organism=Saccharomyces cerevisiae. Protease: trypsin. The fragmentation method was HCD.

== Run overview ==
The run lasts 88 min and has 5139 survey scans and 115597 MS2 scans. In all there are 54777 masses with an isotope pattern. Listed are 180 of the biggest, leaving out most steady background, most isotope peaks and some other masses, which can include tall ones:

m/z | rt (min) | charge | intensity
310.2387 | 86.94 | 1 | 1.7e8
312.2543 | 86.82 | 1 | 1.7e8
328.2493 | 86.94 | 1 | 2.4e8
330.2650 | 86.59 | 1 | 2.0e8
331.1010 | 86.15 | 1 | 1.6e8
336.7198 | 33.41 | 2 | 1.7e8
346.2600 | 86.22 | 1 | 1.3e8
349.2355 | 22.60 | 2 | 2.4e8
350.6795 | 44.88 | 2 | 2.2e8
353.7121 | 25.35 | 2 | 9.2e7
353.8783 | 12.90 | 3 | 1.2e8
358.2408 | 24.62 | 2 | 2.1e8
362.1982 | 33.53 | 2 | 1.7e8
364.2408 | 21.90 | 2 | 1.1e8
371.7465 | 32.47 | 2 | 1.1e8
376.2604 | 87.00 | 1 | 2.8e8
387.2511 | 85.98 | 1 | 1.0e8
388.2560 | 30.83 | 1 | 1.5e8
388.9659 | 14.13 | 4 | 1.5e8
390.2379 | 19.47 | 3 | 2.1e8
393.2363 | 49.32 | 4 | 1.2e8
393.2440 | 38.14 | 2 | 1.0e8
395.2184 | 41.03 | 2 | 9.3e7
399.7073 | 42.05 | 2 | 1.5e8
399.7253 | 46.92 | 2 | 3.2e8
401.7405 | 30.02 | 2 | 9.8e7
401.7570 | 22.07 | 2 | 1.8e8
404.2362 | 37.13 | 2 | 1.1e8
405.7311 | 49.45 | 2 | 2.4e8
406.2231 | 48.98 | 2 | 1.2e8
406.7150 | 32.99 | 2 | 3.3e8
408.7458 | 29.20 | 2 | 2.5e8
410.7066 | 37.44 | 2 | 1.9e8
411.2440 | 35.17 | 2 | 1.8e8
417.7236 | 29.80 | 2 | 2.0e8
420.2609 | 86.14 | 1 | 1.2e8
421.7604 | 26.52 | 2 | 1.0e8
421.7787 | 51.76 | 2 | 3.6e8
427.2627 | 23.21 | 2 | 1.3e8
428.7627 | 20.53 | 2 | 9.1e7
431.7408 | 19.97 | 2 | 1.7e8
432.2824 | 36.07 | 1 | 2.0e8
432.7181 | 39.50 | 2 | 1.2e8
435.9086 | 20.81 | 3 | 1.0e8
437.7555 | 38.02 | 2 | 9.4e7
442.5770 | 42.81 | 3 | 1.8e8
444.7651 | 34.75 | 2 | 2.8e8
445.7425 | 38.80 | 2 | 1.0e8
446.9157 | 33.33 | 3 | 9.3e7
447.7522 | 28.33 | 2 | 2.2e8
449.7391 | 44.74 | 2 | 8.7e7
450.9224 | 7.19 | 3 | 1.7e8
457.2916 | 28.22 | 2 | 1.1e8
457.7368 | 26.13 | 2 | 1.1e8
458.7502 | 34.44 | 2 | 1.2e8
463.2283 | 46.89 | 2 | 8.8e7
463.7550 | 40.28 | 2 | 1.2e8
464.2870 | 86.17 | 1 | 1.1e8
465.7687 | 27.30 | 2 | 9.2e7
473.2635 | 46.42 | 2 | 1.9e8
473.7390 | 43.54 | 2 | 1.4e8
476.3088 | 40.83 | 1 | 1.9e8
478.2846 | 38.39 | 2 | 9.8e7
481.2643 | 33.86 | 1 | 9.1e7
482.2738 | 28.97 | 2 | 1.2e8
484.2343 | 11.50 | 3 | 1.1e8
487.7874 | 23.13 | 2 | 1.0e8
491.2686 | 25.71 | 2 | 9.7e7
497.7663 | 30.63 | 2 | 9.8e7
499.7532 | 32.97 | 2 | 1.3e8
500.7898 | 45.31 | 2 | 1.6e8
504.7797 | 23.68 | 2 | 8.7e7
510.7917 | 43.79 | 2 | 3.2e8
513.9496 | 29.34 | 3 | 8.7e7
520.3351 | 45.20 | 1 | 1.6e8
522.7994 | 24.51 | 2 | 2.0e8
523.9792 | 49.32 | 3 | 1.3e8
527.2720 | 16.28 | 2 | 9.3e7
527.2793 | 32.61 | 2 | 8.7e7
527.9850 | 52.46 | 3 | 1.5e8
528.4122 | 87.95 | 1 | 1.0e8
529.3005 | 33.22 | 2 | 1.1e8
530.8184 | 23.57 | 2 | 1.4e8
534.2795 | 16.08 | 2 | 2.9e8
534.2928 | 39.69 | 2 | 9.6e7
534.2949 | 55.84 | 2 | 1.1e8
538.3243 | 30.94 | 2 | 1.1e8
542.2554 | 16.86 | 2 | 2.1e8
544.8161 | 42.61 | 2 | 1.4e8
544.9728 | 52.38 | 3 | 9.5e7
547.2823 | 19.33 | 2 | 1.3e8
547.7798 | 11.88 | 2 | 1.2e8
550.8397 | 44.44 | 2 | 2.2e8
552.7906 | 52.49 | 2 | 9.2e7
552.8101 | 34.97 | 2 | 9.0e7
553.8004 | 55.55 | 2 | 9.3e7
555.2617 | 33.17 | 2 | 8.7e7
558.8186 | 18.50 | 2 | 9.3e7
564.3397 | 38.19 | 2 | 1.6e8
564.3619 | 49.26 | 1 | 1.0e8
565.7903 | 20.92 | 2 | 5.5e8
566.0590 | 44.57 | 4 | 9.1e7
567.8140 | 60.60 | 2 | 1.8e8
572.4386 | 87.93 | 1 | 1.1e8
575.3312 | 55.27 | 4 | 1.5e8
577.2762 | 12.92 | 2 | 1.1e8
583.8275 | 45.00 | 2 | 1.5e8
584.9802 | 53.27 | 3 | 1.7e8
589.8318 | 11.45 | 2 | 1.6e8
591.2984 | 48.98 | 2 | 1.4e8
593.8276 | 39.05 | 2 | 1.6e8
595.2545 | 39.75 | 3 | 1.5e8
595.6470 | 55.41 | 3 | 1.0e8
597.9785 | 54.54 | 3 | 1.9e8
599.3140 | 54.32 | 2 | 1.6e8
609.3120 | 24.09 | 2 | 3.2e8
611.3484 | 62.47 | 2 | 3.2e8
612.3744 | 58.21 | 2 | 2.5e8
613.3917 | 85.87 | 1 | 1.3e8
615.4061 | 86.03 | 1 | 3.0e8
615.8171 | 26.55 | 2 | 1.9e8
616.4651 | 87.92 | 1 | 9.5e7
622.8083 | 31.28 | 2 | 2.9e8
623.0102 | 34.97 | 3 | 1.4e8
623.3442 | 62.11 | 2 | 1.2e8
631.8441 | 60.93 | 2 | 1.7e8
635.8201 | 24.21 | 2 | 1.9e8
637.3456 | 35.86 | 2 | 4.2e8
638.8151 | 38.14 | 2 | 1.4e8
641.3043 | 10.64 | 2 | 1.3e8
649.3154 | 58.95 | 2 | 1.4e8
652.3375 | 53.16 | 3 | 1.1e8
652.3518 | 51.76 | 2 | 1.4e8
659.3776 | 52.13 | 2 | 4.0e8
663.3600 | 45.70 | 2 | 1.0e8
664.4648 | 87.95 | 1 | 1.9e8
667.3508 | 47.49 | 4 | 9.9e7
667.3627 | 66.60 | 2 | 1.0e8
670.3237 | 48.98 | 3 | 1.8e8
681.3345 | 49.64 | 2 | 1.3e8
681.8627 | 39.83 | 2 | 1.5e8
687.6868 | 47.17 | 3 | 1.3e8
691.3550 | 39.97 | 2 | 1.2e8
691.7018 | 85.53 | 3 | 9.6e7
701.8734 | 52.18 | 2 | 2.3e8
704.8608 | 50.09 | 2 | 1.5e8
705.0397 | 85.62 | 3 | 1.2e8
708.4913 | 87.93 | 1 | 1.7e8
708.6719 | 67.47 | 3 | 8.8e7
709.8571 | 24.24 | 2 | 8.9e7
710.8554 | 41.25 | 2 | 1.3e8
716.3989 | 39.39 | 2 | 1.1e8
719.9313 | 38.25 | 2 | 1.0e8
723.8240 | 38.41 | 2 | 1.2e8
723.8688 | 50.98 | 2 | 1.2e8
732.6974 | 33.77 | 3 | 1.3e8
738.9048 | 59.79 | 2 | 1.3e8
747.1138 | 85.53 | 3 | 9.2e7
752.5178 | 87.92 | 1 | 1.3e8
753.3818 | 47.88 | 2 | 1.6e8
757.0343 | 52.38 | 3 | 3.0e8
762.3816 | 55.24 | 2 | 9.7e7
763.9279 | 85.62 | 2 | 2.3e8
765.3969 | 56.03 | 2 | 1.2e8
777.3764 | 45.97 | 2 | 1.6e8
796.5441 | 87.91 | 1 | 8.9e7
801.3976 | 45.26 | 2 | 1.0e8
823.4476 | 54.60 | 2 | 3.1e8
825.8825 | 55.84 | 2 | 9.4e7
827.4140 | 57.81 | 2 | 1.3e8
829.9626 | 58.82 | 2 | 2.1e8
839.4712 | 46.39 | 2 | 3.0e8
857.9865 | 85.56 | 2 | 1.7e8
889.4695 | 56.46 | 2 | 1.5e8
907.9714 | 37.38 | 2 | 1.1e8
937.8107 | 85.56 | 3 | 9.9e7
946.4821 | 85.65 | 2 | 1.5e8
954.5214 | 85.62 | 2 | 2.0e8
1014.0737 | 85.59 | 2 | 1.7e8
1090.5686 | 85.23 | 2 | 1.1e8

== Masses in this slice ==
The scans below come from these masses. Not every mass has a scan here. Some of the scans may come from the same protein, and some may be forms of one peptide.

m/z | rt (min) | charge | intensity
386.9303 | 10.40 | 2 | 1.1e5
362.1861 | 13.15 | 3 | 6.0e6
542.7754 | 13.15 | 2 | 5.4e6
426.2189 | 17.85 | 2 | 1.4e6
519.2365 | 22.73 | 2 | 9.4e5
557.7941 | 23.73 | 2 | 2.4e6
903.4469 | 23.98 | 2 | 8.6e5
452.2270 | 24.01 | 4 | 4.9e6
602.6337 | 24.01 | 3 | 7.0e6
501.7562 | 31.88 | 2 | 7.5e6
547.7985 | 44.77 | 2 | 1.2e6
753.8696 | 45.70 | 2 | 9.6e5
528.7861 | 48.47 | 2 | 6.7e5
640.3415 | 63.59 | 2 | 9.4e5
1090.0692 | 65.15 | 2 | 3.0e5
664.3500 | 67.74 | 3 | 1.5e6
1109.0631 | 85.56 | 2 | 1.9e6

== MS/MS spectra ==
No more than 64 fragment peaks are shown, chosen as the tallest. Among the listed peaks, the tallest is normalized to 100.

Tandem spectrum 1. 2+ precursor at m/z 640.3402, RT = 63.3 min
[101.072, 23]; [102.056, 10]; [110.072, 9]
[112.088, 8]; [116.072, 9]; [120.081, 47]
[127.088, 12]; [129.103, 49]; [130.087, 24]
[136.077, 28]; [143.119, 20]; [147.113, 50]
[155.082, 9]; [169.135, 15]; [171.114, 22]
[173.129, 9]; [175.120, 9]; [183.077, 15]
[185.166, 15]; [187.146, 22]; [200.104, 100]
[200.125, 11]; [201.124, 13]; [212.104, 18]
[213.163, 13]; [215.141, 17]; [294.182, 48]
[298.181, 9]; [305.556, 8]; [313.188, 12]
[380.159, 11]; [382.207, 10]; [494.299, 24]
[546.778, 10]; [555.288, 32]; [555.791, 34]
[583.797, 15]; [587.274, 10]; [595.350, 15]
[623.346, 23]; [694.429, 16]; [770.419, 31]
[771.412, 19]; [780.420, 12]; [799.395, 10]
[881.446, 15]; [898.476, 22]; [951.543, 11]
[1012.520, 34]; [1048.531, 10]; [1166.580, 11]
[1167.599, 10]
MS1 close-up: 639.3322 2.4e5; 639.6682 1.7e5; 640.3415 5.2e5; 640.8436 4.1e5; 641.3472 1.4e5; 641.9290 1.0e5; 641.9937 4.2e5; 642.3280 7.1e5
Best hit: LGPNQFESIFK (confidence 0.99)
Explained peaks:
mz,ion
101.072,Imm-Q
102.056,Imm-E
120.081,Imm-F
127.088,internal GP-28
129.103,y1-18
130.087,y1-17
143.119,a2
147.113,y1
155.082,internal GP
171.114,b2
173.129,internal SI-28
201.124,internal SI
212.104,internal PN
294.182,y2
382.207,b4
494.299,y4
546.778,y9-17^2
555.288,y9^2
555.791,y9^2 iso1
583.797,y10^2
623.346,y5
770.419,y6
881.446,y7-17
898.476,y7
1012.520,y8
1166.580,y10

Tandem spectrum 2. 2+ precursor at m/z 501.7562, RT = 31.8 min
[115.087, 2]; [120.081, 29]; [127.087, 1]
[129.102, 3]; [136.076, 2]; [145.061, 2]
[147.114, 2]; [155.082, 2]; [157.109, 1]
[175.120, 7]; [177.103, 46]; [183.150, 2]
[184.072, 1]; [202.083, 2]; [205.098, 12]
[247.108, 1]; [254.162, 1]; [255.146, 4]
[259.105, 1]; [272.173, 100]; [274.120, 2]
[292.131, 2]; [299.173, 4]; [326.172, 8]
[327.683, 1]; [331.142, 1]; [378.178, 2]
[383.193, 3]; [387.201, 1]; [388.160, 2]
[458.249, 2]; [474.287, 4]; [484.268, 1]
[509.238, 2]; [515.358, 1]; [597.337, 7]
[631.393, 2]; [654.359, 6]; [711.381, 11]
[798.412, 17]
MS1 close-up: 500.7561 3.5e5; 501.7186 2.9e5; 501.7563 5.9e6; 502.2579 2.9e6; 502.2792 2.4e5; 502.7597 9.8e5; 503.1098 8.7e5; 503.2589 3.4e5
Best hit: GFSGGPLDPR (confidence 0.99)
Explained peaks:
mz,ion
120.081,Imm-F
127.087,internal GP-28
145.061,internal SG
155.082,internal GP
157.109,y1-18
175.120,y1
177.103,a2
184.072,internal SGG-18
202.083,internal SGG
205.098,b2
254.162,y2-18
255.146,y2-17
272.173,y2
274.120,b3-18
292.131,b3
299.173,y5^2
326.172,internal PLD
327.683,y6^2
331.142,b4-18
383.193,internal GPLD
387.201,y3
388.160,b5-18
597.337,y5
654.359,y6
711.381,y7
798.412,y8

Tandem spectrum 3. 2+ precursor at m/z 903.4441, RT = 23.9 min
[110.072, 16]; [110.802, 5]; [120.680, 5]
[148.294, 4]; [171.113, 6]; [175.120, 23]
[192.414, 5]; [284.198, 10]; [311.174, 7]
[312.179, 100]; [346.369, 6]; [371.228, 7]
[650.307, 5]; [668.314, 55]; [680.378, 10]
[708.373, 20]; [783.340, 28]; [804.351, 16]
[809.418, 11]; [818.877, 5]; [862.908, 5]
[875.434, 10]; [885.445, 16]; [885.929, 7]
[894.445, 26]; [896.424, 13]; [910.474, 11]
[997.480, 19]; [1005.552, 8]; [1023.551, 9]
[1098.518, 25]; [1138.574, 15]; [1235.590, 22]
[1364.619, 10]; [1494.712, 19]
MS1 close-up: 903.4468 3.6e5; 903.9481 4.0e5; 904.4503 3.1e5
Best hit: GLLSAEHTTLN(deam)GSPDHR (confidence 0.99)
Explained peaks:
mz,ion
110.072,Imm-H
171.113,b2
175.120,y1
284.198,b3
312.179,y2
371.228,b4
650.307,y6-18
668.314,y6
680.378,a7
708.373,b7
783.340,y7
809.418,b8
894.445,p-18^2
896.424,y8
910.474,b9
997.480,y9
1005.552,b10-18
1023.551,b10
1098.518,y10
1138.574,b11
1235.590,y11
1364.619,y12
1494.712,b15

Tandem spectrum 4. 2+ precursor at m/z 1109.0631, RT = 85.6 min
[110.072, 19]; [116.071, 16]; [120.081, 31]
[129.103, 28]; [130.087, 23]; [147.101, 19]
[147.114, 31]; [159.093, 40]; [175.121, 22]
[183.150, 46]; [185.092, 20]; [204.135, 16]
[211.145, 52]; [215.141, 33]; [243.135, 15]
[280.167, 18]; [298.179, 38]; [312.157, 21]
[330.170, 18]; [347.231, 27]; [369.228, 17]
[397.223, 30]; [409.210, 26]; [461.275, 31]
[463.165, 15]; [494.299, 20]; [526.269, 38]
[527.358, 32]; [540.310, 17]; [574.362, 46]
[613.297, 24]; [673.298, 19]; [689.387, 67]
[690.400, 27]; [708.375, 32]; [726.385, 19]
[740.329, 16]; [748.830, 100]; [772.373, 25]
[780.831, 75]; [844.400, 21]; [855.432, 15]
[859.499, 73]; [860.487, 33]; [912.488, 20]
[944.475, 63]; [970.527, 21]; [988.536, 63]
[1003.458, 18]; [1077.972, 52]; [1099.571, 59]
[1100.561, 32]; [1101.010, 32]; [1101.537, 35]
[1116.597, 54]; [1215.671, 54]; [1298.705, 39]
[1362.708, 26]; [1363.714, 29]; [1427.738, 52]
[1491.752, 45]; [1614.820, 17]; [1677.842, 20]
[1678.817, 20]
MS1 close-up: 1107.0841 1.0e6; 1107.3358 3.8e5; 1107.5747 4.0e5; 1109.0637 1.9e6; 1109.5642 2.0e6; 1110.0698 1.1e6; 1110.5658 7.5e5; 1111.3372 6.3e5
Best hit: ELSPLWEM(ox)VQEGIDLNSIK (confidence 0.99)
Explained peaks:
mz,ion
129.103,y1-18
130.087,y1-17
147.114,y1
159.093,Imm-W
183.150,internal PL-28
185.092,internal SP
211.145,internal PL
215.141,a2
243.135,b2
280.167,internal LSP-18
298.179,internal LSP
312.157,b3-18
330.170,b3
347.231,y3
397.223,internal PLW
409.210,b4-18
461.275,y4
463.165,internal WEM(ox)
526.269,internal PLWE
540.310,b5
574.362,y5
689.387,y6
708.375,b6-18
726.385,b6
772.373,internal PLWEM(ox)V
855.432,b7
859.499,y8
912.488,y16-64^2
944.475,y16^2
970.527,y9-18
988.536,y9
1099.571,y10-17
1100.561,p-17^2
1101.537,b9
1116.597,y10
1215.671,y11
1298.705,y12-64
1362.708,y12
1363.714,y12 iso1
1491.752,y13
1677.842,y14

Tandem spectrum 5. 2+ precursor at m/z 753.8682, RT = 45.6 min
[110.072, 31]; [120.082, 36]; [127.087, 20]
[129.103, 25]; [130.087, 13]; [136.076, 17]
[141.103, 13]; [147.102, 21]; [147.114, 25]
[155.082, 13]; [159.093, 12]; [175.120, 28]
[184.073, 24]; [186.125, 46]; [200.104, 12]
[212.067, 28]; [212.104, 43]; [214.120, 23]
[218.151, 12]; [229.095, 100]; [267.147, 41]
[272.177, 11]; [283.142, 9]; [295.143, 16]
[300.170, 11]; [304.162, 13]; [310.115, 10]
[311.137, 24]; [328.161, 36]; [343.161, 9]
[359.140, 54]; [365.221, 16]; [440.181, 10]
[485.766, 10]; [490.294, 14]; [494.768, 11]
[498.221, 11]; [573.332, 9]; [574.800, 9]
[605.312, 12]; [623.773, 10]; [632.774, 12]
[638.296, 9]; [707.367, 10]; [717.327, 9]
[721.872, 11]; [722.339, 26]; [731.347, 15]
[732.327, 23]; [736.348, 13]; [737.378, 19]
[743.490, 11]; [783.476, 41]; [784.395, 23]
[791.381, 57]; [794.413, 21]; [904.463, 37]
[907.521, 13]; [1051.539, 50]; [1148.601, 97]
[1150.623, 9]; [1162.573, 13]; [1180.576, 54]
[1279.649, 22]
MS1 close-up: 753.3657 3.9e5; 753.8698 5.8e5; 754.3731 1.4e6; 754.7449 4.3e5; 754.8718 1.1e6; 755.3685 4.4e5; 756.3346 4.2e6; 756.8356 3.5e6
Best hit: GPGM(ox)PGSLSGGLDFAK (confidence 0.99)
Explained peaks:
mz,ion
120.082,Imm-F
127.087,a2
129.103,y1-18
130.087,y1-17
147.114,y1
155.082,b2
212.104,b3
218.151,y2
295.143,b4-64
343.161,internal GGLD
359.140,b4
365.221,y3
574.800,y12^2
707.367,y7
721.872,p-64^2
794.413,y8
1051.539,y11
1148.601,y12
Looks chimeric with: NNVEFLGEDTIEK (2+), giving b2 229.095, b3 328.161, y7 791.381, y8 904.463, y10 1180.576, y11 1279.649

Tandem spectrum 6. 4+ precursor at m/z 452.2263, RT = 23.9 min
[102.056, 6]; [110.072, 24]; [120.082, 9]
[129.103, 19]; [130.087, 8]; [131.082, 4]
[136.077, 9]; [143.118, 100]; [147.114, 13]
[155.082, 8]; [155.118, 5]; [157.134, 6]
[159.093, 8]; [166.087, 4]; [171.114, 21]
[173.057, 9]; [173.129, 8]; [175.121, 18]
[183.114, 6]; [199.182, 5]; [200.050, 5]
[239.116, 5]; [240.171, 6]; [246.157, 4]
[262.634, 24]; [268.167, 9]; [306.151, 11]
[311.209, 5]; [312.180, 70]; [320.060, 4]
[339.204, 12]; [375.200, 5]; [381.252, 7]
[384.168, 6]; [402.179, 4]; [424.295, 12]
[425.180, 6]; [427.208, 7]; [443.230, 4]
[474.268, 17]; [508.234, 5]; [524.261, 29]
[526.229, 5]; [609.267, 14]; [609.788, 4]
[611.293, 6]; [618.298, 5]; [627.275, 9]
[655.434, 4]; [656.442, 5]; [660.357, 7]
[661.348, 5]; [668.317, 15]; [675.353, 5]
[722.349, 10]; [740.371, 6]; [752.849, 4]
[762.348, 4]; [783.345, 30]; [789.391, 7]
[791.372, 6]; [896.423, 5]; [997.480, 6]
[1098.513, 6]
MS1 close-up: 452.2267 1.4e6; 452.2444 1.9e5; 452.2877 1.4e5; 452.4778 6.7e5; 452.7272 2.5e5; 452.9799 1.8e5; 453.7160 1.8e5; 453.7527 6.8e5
Same neutral mass as scan 3, in a different charge state and at about the same time. Shared peaks include that scan's b2, y1, y2, y6, y7, y8, y9 and y10.
Best hit: GLLSAEHTTLN(deam)GSPDHR (confidence 0.99)
Explained peaks:
mz,ion
102.056,Imm-E
110.072,Imm-H
143.118,a2
171.114,b2
173.057,internal N(deam)G
175.121,y1
239.116,internal HT
262.634,y4^2
306.151,y5^2
312.180,y2
425.180,internal SAEH
427.208,y3
508.234,y14^3
524.261,y4
609.788,y11-17^2
611.293,y5
618.298,y11^2
668.317,y6
752.849,y14-18^2
783.345,y7
896.423,y8
997.480,y9
1098.513,y10

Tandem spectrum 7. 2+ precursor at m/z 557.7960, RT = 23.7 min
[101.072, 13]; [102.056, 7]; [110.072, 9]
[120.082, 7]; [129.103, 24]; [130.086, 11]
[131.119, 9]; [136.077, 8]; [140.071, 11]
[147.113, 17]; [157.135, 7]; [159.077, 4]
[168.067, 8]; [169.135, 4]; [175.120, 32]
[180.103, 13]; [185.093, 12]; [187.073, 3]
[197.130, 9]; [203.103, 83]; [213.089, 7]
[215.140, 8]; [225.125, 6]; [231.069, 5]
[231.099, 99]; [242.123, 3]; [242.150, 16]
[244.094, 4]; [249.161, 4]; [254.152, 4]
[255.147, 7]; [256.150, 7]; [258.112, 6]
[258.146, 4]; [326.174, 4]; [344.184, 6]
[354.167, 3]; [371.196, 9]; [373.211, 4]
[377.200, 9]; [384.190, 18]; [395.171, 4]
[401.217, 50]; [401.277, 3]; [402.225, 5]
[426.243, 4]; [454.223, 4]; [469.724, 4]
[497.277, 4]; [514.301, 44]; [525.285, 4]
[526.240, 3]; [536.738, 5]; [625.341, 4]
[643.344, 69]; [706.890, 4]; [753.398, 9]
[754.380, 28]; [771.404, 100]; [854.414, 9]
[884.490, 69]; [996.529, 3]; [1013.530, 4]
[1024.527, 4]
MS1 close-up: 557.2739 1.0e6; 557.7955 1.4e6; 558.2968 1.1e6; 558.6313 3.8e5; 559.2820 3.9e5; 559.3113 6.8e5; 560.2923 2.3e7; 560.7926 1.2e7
Best hit: TEIQELPER (confidence 0.99)
Explained peaks:
mz,ion
101.072,Imm-Q
102.056,Imm-E
175.120,y1
203.103,a2
213.089,b2-18
231.099,b2
242.150,internal IQ
258.112,internal QE
326.174,b3-18
344.184,b3
371.196,internal EIQ
377.200,y6-18^2
384.190,y3-17
401.217,y3
497.277,y4-17
514.301,y4
643.344,y5
753.398,y6-18
754.380,y6-17
771.404,y6
884.490,y7
1013.530,y8

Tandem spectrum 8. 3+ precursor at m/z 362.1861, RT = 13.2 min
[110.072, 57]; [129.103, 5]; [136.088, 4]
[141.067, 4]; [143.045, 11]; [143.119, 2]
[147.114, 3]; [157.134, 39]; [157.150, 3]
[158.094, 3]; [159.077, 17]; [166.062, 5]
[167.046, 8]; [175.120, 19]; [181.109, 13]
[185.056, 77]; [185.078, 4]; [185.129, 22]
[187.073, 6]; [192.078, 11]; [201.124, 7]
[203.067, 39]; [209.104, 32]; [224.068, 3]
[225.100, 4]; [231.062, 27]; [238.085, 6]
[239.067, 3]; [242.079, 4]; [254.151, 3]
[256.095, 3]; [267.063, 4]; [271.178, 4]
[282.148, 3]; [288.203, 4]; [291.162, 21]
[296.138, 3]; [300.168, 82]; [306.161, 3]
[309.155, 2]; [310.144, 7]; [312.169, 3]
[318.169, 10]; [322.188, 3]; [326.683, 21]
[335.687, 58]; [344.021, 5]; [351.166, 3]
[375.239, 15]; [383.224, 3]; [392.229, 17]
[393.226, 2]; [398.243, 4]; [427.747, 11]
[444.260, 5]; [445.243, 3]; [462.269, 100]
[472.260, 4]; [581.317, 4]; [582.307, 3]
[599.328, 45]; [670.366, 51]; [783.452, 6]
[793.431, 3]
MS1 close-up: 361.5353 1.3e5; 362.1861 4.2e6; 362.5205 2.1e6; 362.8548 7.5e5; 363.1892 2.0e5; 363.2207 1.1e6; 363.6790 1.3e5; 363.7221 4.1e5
Best hit: DDALAHSSIR (confidence 0.99)
Explained peaks:
mz,ion
110.072,Imm-H
157.134,internal AL-28
158.094,y1-17
159.077,internal DA-28
175.120,y1
181.109,internal AH-28
185.129,internal AL
187.073,internal DA
201.124,internal SI
203.067,a2
209.104,internal AH
225.100,internal HS
231.062,b2
271.178,y2-17
288.203,y2
291.162,y5-18^2
296.138,internal AHS
300.168,y5^2
322.188,internal LAH
326.683,y6-18^2
335.687,y6^2
375.239,y3
383.224,y7-18^2
392.229,y7^2
393.226,internal ALAH
427.747,y8^2
444.260,y4-18
445.243,y4-17
462.269,y4
581.317,y5-18
582.307,y5-17
599.328,y5
670.366,y6
783.452,y7

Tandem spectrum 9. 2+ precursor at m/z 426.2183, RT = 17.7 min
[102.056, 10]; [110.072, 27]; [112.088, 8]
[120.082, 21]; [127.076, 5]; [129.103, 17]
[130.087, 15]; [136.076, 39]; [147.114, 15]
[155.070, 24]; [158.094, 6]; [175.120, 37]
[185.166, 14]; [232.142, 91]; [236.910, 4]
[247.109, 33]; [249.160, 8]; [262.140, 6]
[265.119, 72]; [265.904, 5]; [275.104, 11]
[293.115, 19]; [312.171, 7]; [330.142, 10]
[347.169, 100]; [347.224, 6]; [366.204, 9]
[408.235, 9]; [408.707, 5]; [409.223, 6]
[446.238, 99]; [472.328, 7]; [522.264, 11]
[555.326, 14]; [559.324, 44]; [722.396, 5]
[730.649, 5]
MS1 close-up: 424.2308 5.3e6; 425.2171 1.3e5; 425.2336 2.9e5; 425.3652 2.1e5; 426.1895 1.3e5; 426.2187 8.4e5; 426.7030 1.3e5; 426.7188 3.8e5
Best hit: EYIVN(deam)GR (confidence 0.99)
Explained peaks:
mz,ion
102.056,a1
112.088,Imm-R-17
136.076,Imm-Y
158.094,y1-17
175.120,y1
232.142,y2
265.119,a2
275.104,b2-18
293.115,b2
330.142,y3-17
347.169,y3
446.238,y4
559.324,y5

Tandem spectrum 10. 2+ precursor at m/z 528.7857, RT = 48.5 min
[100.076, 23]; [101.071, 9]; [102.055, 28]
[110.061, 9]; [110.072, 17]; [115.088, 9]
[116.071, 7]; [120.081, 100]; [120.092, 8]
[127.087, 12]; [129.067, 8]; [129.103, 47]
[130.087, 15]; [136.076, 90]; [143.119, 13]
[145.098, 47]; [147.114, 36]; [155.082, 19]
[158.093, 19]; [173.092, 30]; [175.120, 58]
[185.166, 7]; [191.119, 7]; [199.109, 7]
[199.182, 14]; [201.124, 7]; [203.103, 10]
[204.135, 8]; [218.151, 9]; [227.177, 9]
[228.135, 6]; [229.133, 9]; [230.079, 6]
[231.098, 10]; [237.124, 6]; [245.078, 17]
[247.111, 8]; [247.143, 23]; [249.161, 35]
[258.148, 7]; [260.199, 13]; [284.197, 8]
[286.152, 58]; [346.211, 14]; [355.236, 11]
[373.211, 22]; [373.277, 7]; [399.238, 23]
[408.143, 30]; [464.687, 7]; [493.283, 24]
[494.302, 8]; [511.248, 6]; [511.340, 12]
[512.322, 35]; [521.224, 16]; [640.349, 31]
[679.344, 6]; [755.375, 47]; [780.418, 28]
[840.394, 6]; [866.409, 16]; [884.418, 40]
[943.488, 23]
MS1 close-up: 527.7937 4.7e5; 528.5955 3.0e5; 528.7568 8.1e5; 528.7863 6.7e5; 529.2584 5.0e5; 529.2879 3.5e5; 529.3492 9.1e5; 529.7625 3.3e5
Best hit: LYDEYLLK (confidence 0.99)
Explained peaks:
mz,ion
102.055,Imm-E
129.103,y1-18
130.087,y1-17
136.076,Imm-Y
147.114,y1
249.161,a2
260.199,y2
373.277,y3
408.143,internal YDE
521.224,b4
780.418,y6
943.488,y7

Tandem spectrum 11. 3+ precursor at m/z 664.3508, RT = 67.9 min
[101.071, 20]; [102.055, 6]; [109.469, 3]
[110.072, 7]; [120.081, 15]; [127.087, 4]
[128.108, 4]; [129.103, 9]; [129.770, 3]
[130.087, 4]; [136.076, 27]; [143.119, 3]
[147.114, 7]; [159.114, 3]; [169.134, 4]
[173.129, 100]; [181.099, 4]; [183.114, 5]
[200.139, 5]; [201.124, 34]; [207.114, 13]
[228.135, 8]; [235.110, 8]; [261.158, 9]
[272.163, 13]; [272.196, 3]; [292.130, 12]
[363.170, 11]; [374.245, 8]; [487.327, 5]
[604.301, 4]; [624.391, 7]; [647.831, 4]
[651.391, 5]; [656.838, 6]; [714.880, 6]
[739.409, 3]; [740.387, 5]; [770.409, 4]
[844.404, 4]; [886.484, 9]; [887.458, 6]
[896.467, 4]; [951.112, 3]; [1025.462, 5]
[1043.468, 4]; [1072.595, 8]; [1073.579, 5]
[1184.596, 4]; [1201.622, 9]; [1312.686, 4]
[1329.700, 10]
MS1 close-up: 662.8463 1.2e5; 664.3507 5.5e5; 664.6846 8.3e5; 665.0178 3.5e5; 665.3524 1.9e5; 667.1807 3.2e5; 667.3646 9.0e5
Best hit: SIAYQVQESVFDHIINK (confidence 0.99)
Explained peaks:
mz,ion
101.071,Imm-Q
102.055,Imm-E
110.072,Imm-H
120.081,Imm-F
129.103,y1-18
130.087,y1-17
136.076,Imm-Y
147.114,y1
173.129,a2
183.114,b2-18
200.139,internal QV-28
201.124,b2
207.114,internal AY-28
228.135,internal QV
235.110,internal AY
261.158,y2
272.163,b3
292.130,internal YQ
363.170,internal AYQ
374.245,y3
487.327,y4
624.391,y5
656.838,y11-17^2
714.880,y12^2
739.409,y6
770.409,y13-17^2
886.484,y7
887.458,y15-17^2
1072.595,y9
1184.596,y10-17
1201.622,y10
1312.686,y11-17
1329.700,y11

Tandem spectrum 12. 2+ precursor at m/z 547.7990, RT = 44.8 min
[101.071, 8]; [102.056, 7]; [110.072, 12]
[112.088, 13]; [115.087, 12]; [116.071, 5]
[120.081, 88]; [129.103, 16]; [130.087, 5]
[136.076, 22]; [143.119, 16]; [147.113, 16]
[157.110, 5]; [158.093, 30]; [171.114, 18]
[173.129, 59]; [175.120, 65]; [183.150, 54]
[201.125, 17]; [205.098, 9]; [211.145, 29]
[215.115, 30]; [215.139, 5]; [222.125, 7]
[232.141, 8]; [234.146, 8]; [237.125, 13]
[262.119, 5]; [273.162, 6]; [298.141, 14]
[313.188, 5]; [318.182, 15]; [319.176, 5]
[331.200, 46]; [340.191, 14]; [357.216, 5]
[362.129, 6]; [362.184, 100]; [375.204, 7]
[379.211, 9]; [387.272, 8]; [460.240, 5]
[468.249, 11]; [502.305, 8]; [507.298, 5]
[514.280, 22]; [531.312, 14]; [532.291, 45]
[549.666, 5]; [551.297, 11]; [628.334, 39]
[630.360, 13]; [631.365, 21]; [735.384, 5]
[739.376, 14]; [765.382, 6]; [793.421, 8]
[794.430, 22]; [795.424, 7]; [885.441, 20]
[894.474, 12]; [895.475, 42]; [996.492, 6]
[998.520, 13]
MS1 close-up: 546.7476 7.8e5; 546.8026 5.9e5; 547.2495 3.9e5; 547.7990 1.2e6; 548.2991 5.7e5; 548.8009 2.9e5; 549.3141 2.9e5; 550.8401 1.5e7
Best hit: SLTYQDLVR (confidence 0.99)
Explained peaks:
mz,ion
101.071,Imm-Q
112.088,Imm-R-17
136.076,Imm-Y
157.110,y1-18
158.093,y1-17
173.129,a2
175.120,y1
201.125,b2
387.272,y3
502.305,y4
630.360,y5
793.421,y6
894.474,y7

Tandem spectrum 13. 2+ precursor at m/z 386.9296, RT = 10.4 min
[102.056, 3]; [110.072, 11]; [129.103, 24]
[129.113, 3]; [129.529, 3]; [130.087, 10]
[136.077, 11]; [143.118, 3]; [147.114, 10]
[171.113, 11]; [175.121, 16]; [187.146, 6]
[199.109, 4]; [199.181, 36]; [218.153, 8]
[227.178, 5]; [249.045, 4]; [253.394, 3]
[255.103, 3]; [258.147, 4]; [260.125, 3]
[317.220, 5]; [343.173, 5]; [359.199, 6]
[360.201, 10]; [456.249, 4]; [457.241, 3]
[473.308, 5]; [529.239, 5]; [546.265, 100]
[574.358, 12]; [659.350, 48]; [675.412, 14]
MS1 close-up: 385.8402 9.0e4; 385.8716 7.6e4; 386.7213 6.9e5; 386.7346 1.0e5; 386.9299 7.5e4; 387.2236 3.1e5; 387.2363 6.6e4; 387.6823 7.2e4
Best hit: no peptide assigned

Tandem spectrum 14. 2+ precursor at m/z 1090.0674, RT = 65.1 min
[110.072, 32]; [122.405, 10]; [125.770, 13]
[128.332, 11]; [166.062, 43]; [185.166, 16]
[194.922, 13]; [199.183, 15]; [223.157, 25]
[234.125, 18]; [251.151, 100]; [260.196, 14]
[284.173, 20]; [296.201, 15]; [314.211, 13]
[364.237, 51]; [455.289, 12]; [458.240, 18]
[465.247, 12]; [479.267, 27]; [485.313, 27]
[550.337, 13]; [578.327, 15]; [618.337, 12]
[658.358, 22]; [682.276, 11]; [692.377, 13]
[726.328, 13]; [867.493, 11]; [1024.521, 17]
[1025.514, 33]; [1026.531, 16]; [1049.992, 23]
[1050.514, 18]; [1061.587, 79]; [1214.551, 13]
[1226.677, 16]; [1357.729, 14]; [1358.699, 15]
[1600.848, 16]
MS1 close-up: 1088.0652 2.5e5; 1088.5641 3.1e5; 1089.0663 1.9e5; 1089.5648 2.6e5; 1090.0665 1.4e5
Best hit: IHIDVNEMNIDLLSISSHK via the M+1 peak (confidence 0.98)
Explained peaks:
mz,ion
110.072,Imm-H
223.157,a2
251.151,b2
284.173,y2
296.201,internal LLS-18
314.211,internal LLS
364.237,b3
455.289,internal IDLL
458.240,y4
465.247,internal HIDV
479.267,b4
550.337,a5
578.327,b5
658.358,y6
692.377,b6
867.493,y8-17
1024.521,y18-17^2
1226.677,y11
1357.729,y12

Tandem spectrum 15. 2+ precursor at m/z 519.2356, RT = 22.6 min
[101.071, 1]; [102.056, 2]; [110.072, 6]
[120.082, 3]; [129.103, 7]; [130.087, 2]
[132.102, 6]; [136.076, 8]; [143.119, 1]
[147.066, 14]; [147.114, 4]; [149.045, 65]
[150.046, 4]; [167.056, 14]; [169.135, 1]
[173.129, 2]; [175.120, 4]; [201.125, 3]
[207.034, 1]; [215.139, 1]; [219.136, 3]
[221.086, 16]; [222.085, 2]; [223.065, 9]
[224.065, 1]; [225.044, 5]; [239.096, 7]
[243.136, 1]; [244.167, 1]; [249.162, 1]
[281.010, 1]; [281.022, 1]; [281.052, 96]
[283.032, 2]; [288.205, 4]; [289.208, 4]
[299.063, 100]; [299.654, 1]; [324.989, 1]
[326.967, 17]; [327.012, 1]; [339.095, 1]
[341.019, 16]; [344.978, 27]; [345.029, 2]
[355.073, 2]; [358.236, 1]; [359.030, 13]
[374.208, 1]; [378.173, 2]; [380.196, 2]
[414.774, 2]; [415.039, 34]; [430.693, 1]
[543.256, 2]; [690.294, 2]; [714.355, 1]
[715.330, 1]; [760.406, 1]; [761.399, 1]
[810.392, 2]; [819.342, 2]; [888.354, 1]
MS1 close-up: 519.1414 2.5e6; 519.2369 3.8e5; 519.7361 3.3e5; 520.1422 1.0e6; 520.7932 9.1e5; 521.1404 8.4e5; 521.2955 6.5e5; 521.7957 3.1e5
Best hit: IEHYM(ox)ESI (confidence 0.90)
Explained peaks:
mz,ion
102.056,Imm-E
110.072,Imm-H
132.102,y1
136.076,Imm-Y
201.125,y2-18
215.139,a2
219.136,y2
243.136,b2
380.196,b3
543.256,b4
690.294,b5
819.342,b6
888.354,b7-18

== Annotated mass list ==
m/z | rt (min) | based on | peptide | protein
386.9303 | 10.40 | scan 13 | unknown | -
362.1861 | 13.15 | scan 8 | DDALAHSSIR | NFS1
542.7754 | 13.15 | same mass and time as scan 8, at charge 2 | DDALAHSSIR | NFS1
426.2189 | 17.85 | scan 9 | EYIVN(deam)GR | MRPL27
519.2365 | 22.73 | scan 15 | IEHYM(ox)ESI | MRX12
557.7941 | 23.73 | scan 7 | TEIQELPER | QRI7
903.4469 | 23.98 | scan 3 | GLLSAEHTTLN(deam)GSPDHR | NFS1
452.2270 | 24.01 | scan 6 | GLLSAEHTTLN(deam)GSPDHR | NFS1
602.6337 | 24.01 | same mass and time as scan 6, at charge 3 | GLLSAEHTTLN(deam)GSPDHR | NFS1
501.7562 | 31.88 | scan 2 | GFSGGPLDPR | MRPL27
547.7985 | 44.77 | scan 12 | SLTYQDLVR | MRX12
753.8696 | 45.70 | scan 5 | GPGM(ox)PGSLSGGLDFAK | QRI7
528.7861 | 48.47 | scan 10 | LYDEYLLK | MRX12
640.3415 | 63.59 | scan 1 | LGPNQFESIFK | MCP1
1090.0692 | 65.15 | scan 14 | IHIDVNEMNIDLLSISSHK via the M+1 peak | NFS1
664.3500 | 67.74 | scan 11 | SIAYQVQESVFDHIINK | QRI7
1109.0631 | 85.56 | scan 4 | ELSPLWEM(ox)VQEGIDLNSIK | NFS1

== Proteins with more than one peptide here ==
- Scans 2 and 9: 2 peptides of Large ribosomal subunit protein mL41 (MRPL27, P36526). These scans cover residues 107-116 and 124-130 of its 146 residues.
- Scans 3, 4, 6, 8 and 14: 4 peptides of Cysteine desulfurase, mitochondrial (NFS1, P25374). These scans cover residues 281-299, 373-389, 438-447 and 475-493 of its 497 residues.
- Scans 5, 7 and 11: 3 peptides of tRNA N6-adenosine threonylcarbamoyltransferase, mitochondrial (QRI7, P43122). These scans cover residues 115-130, 274-282 and 286-302 of its 407 residues.
- Scans 10, 12 and 15: 3 peptides of MIOREX complex component 12 (MRX12, P47084). These scans cover residues 167-175, 351-358 and 512-519 of its 519 residues.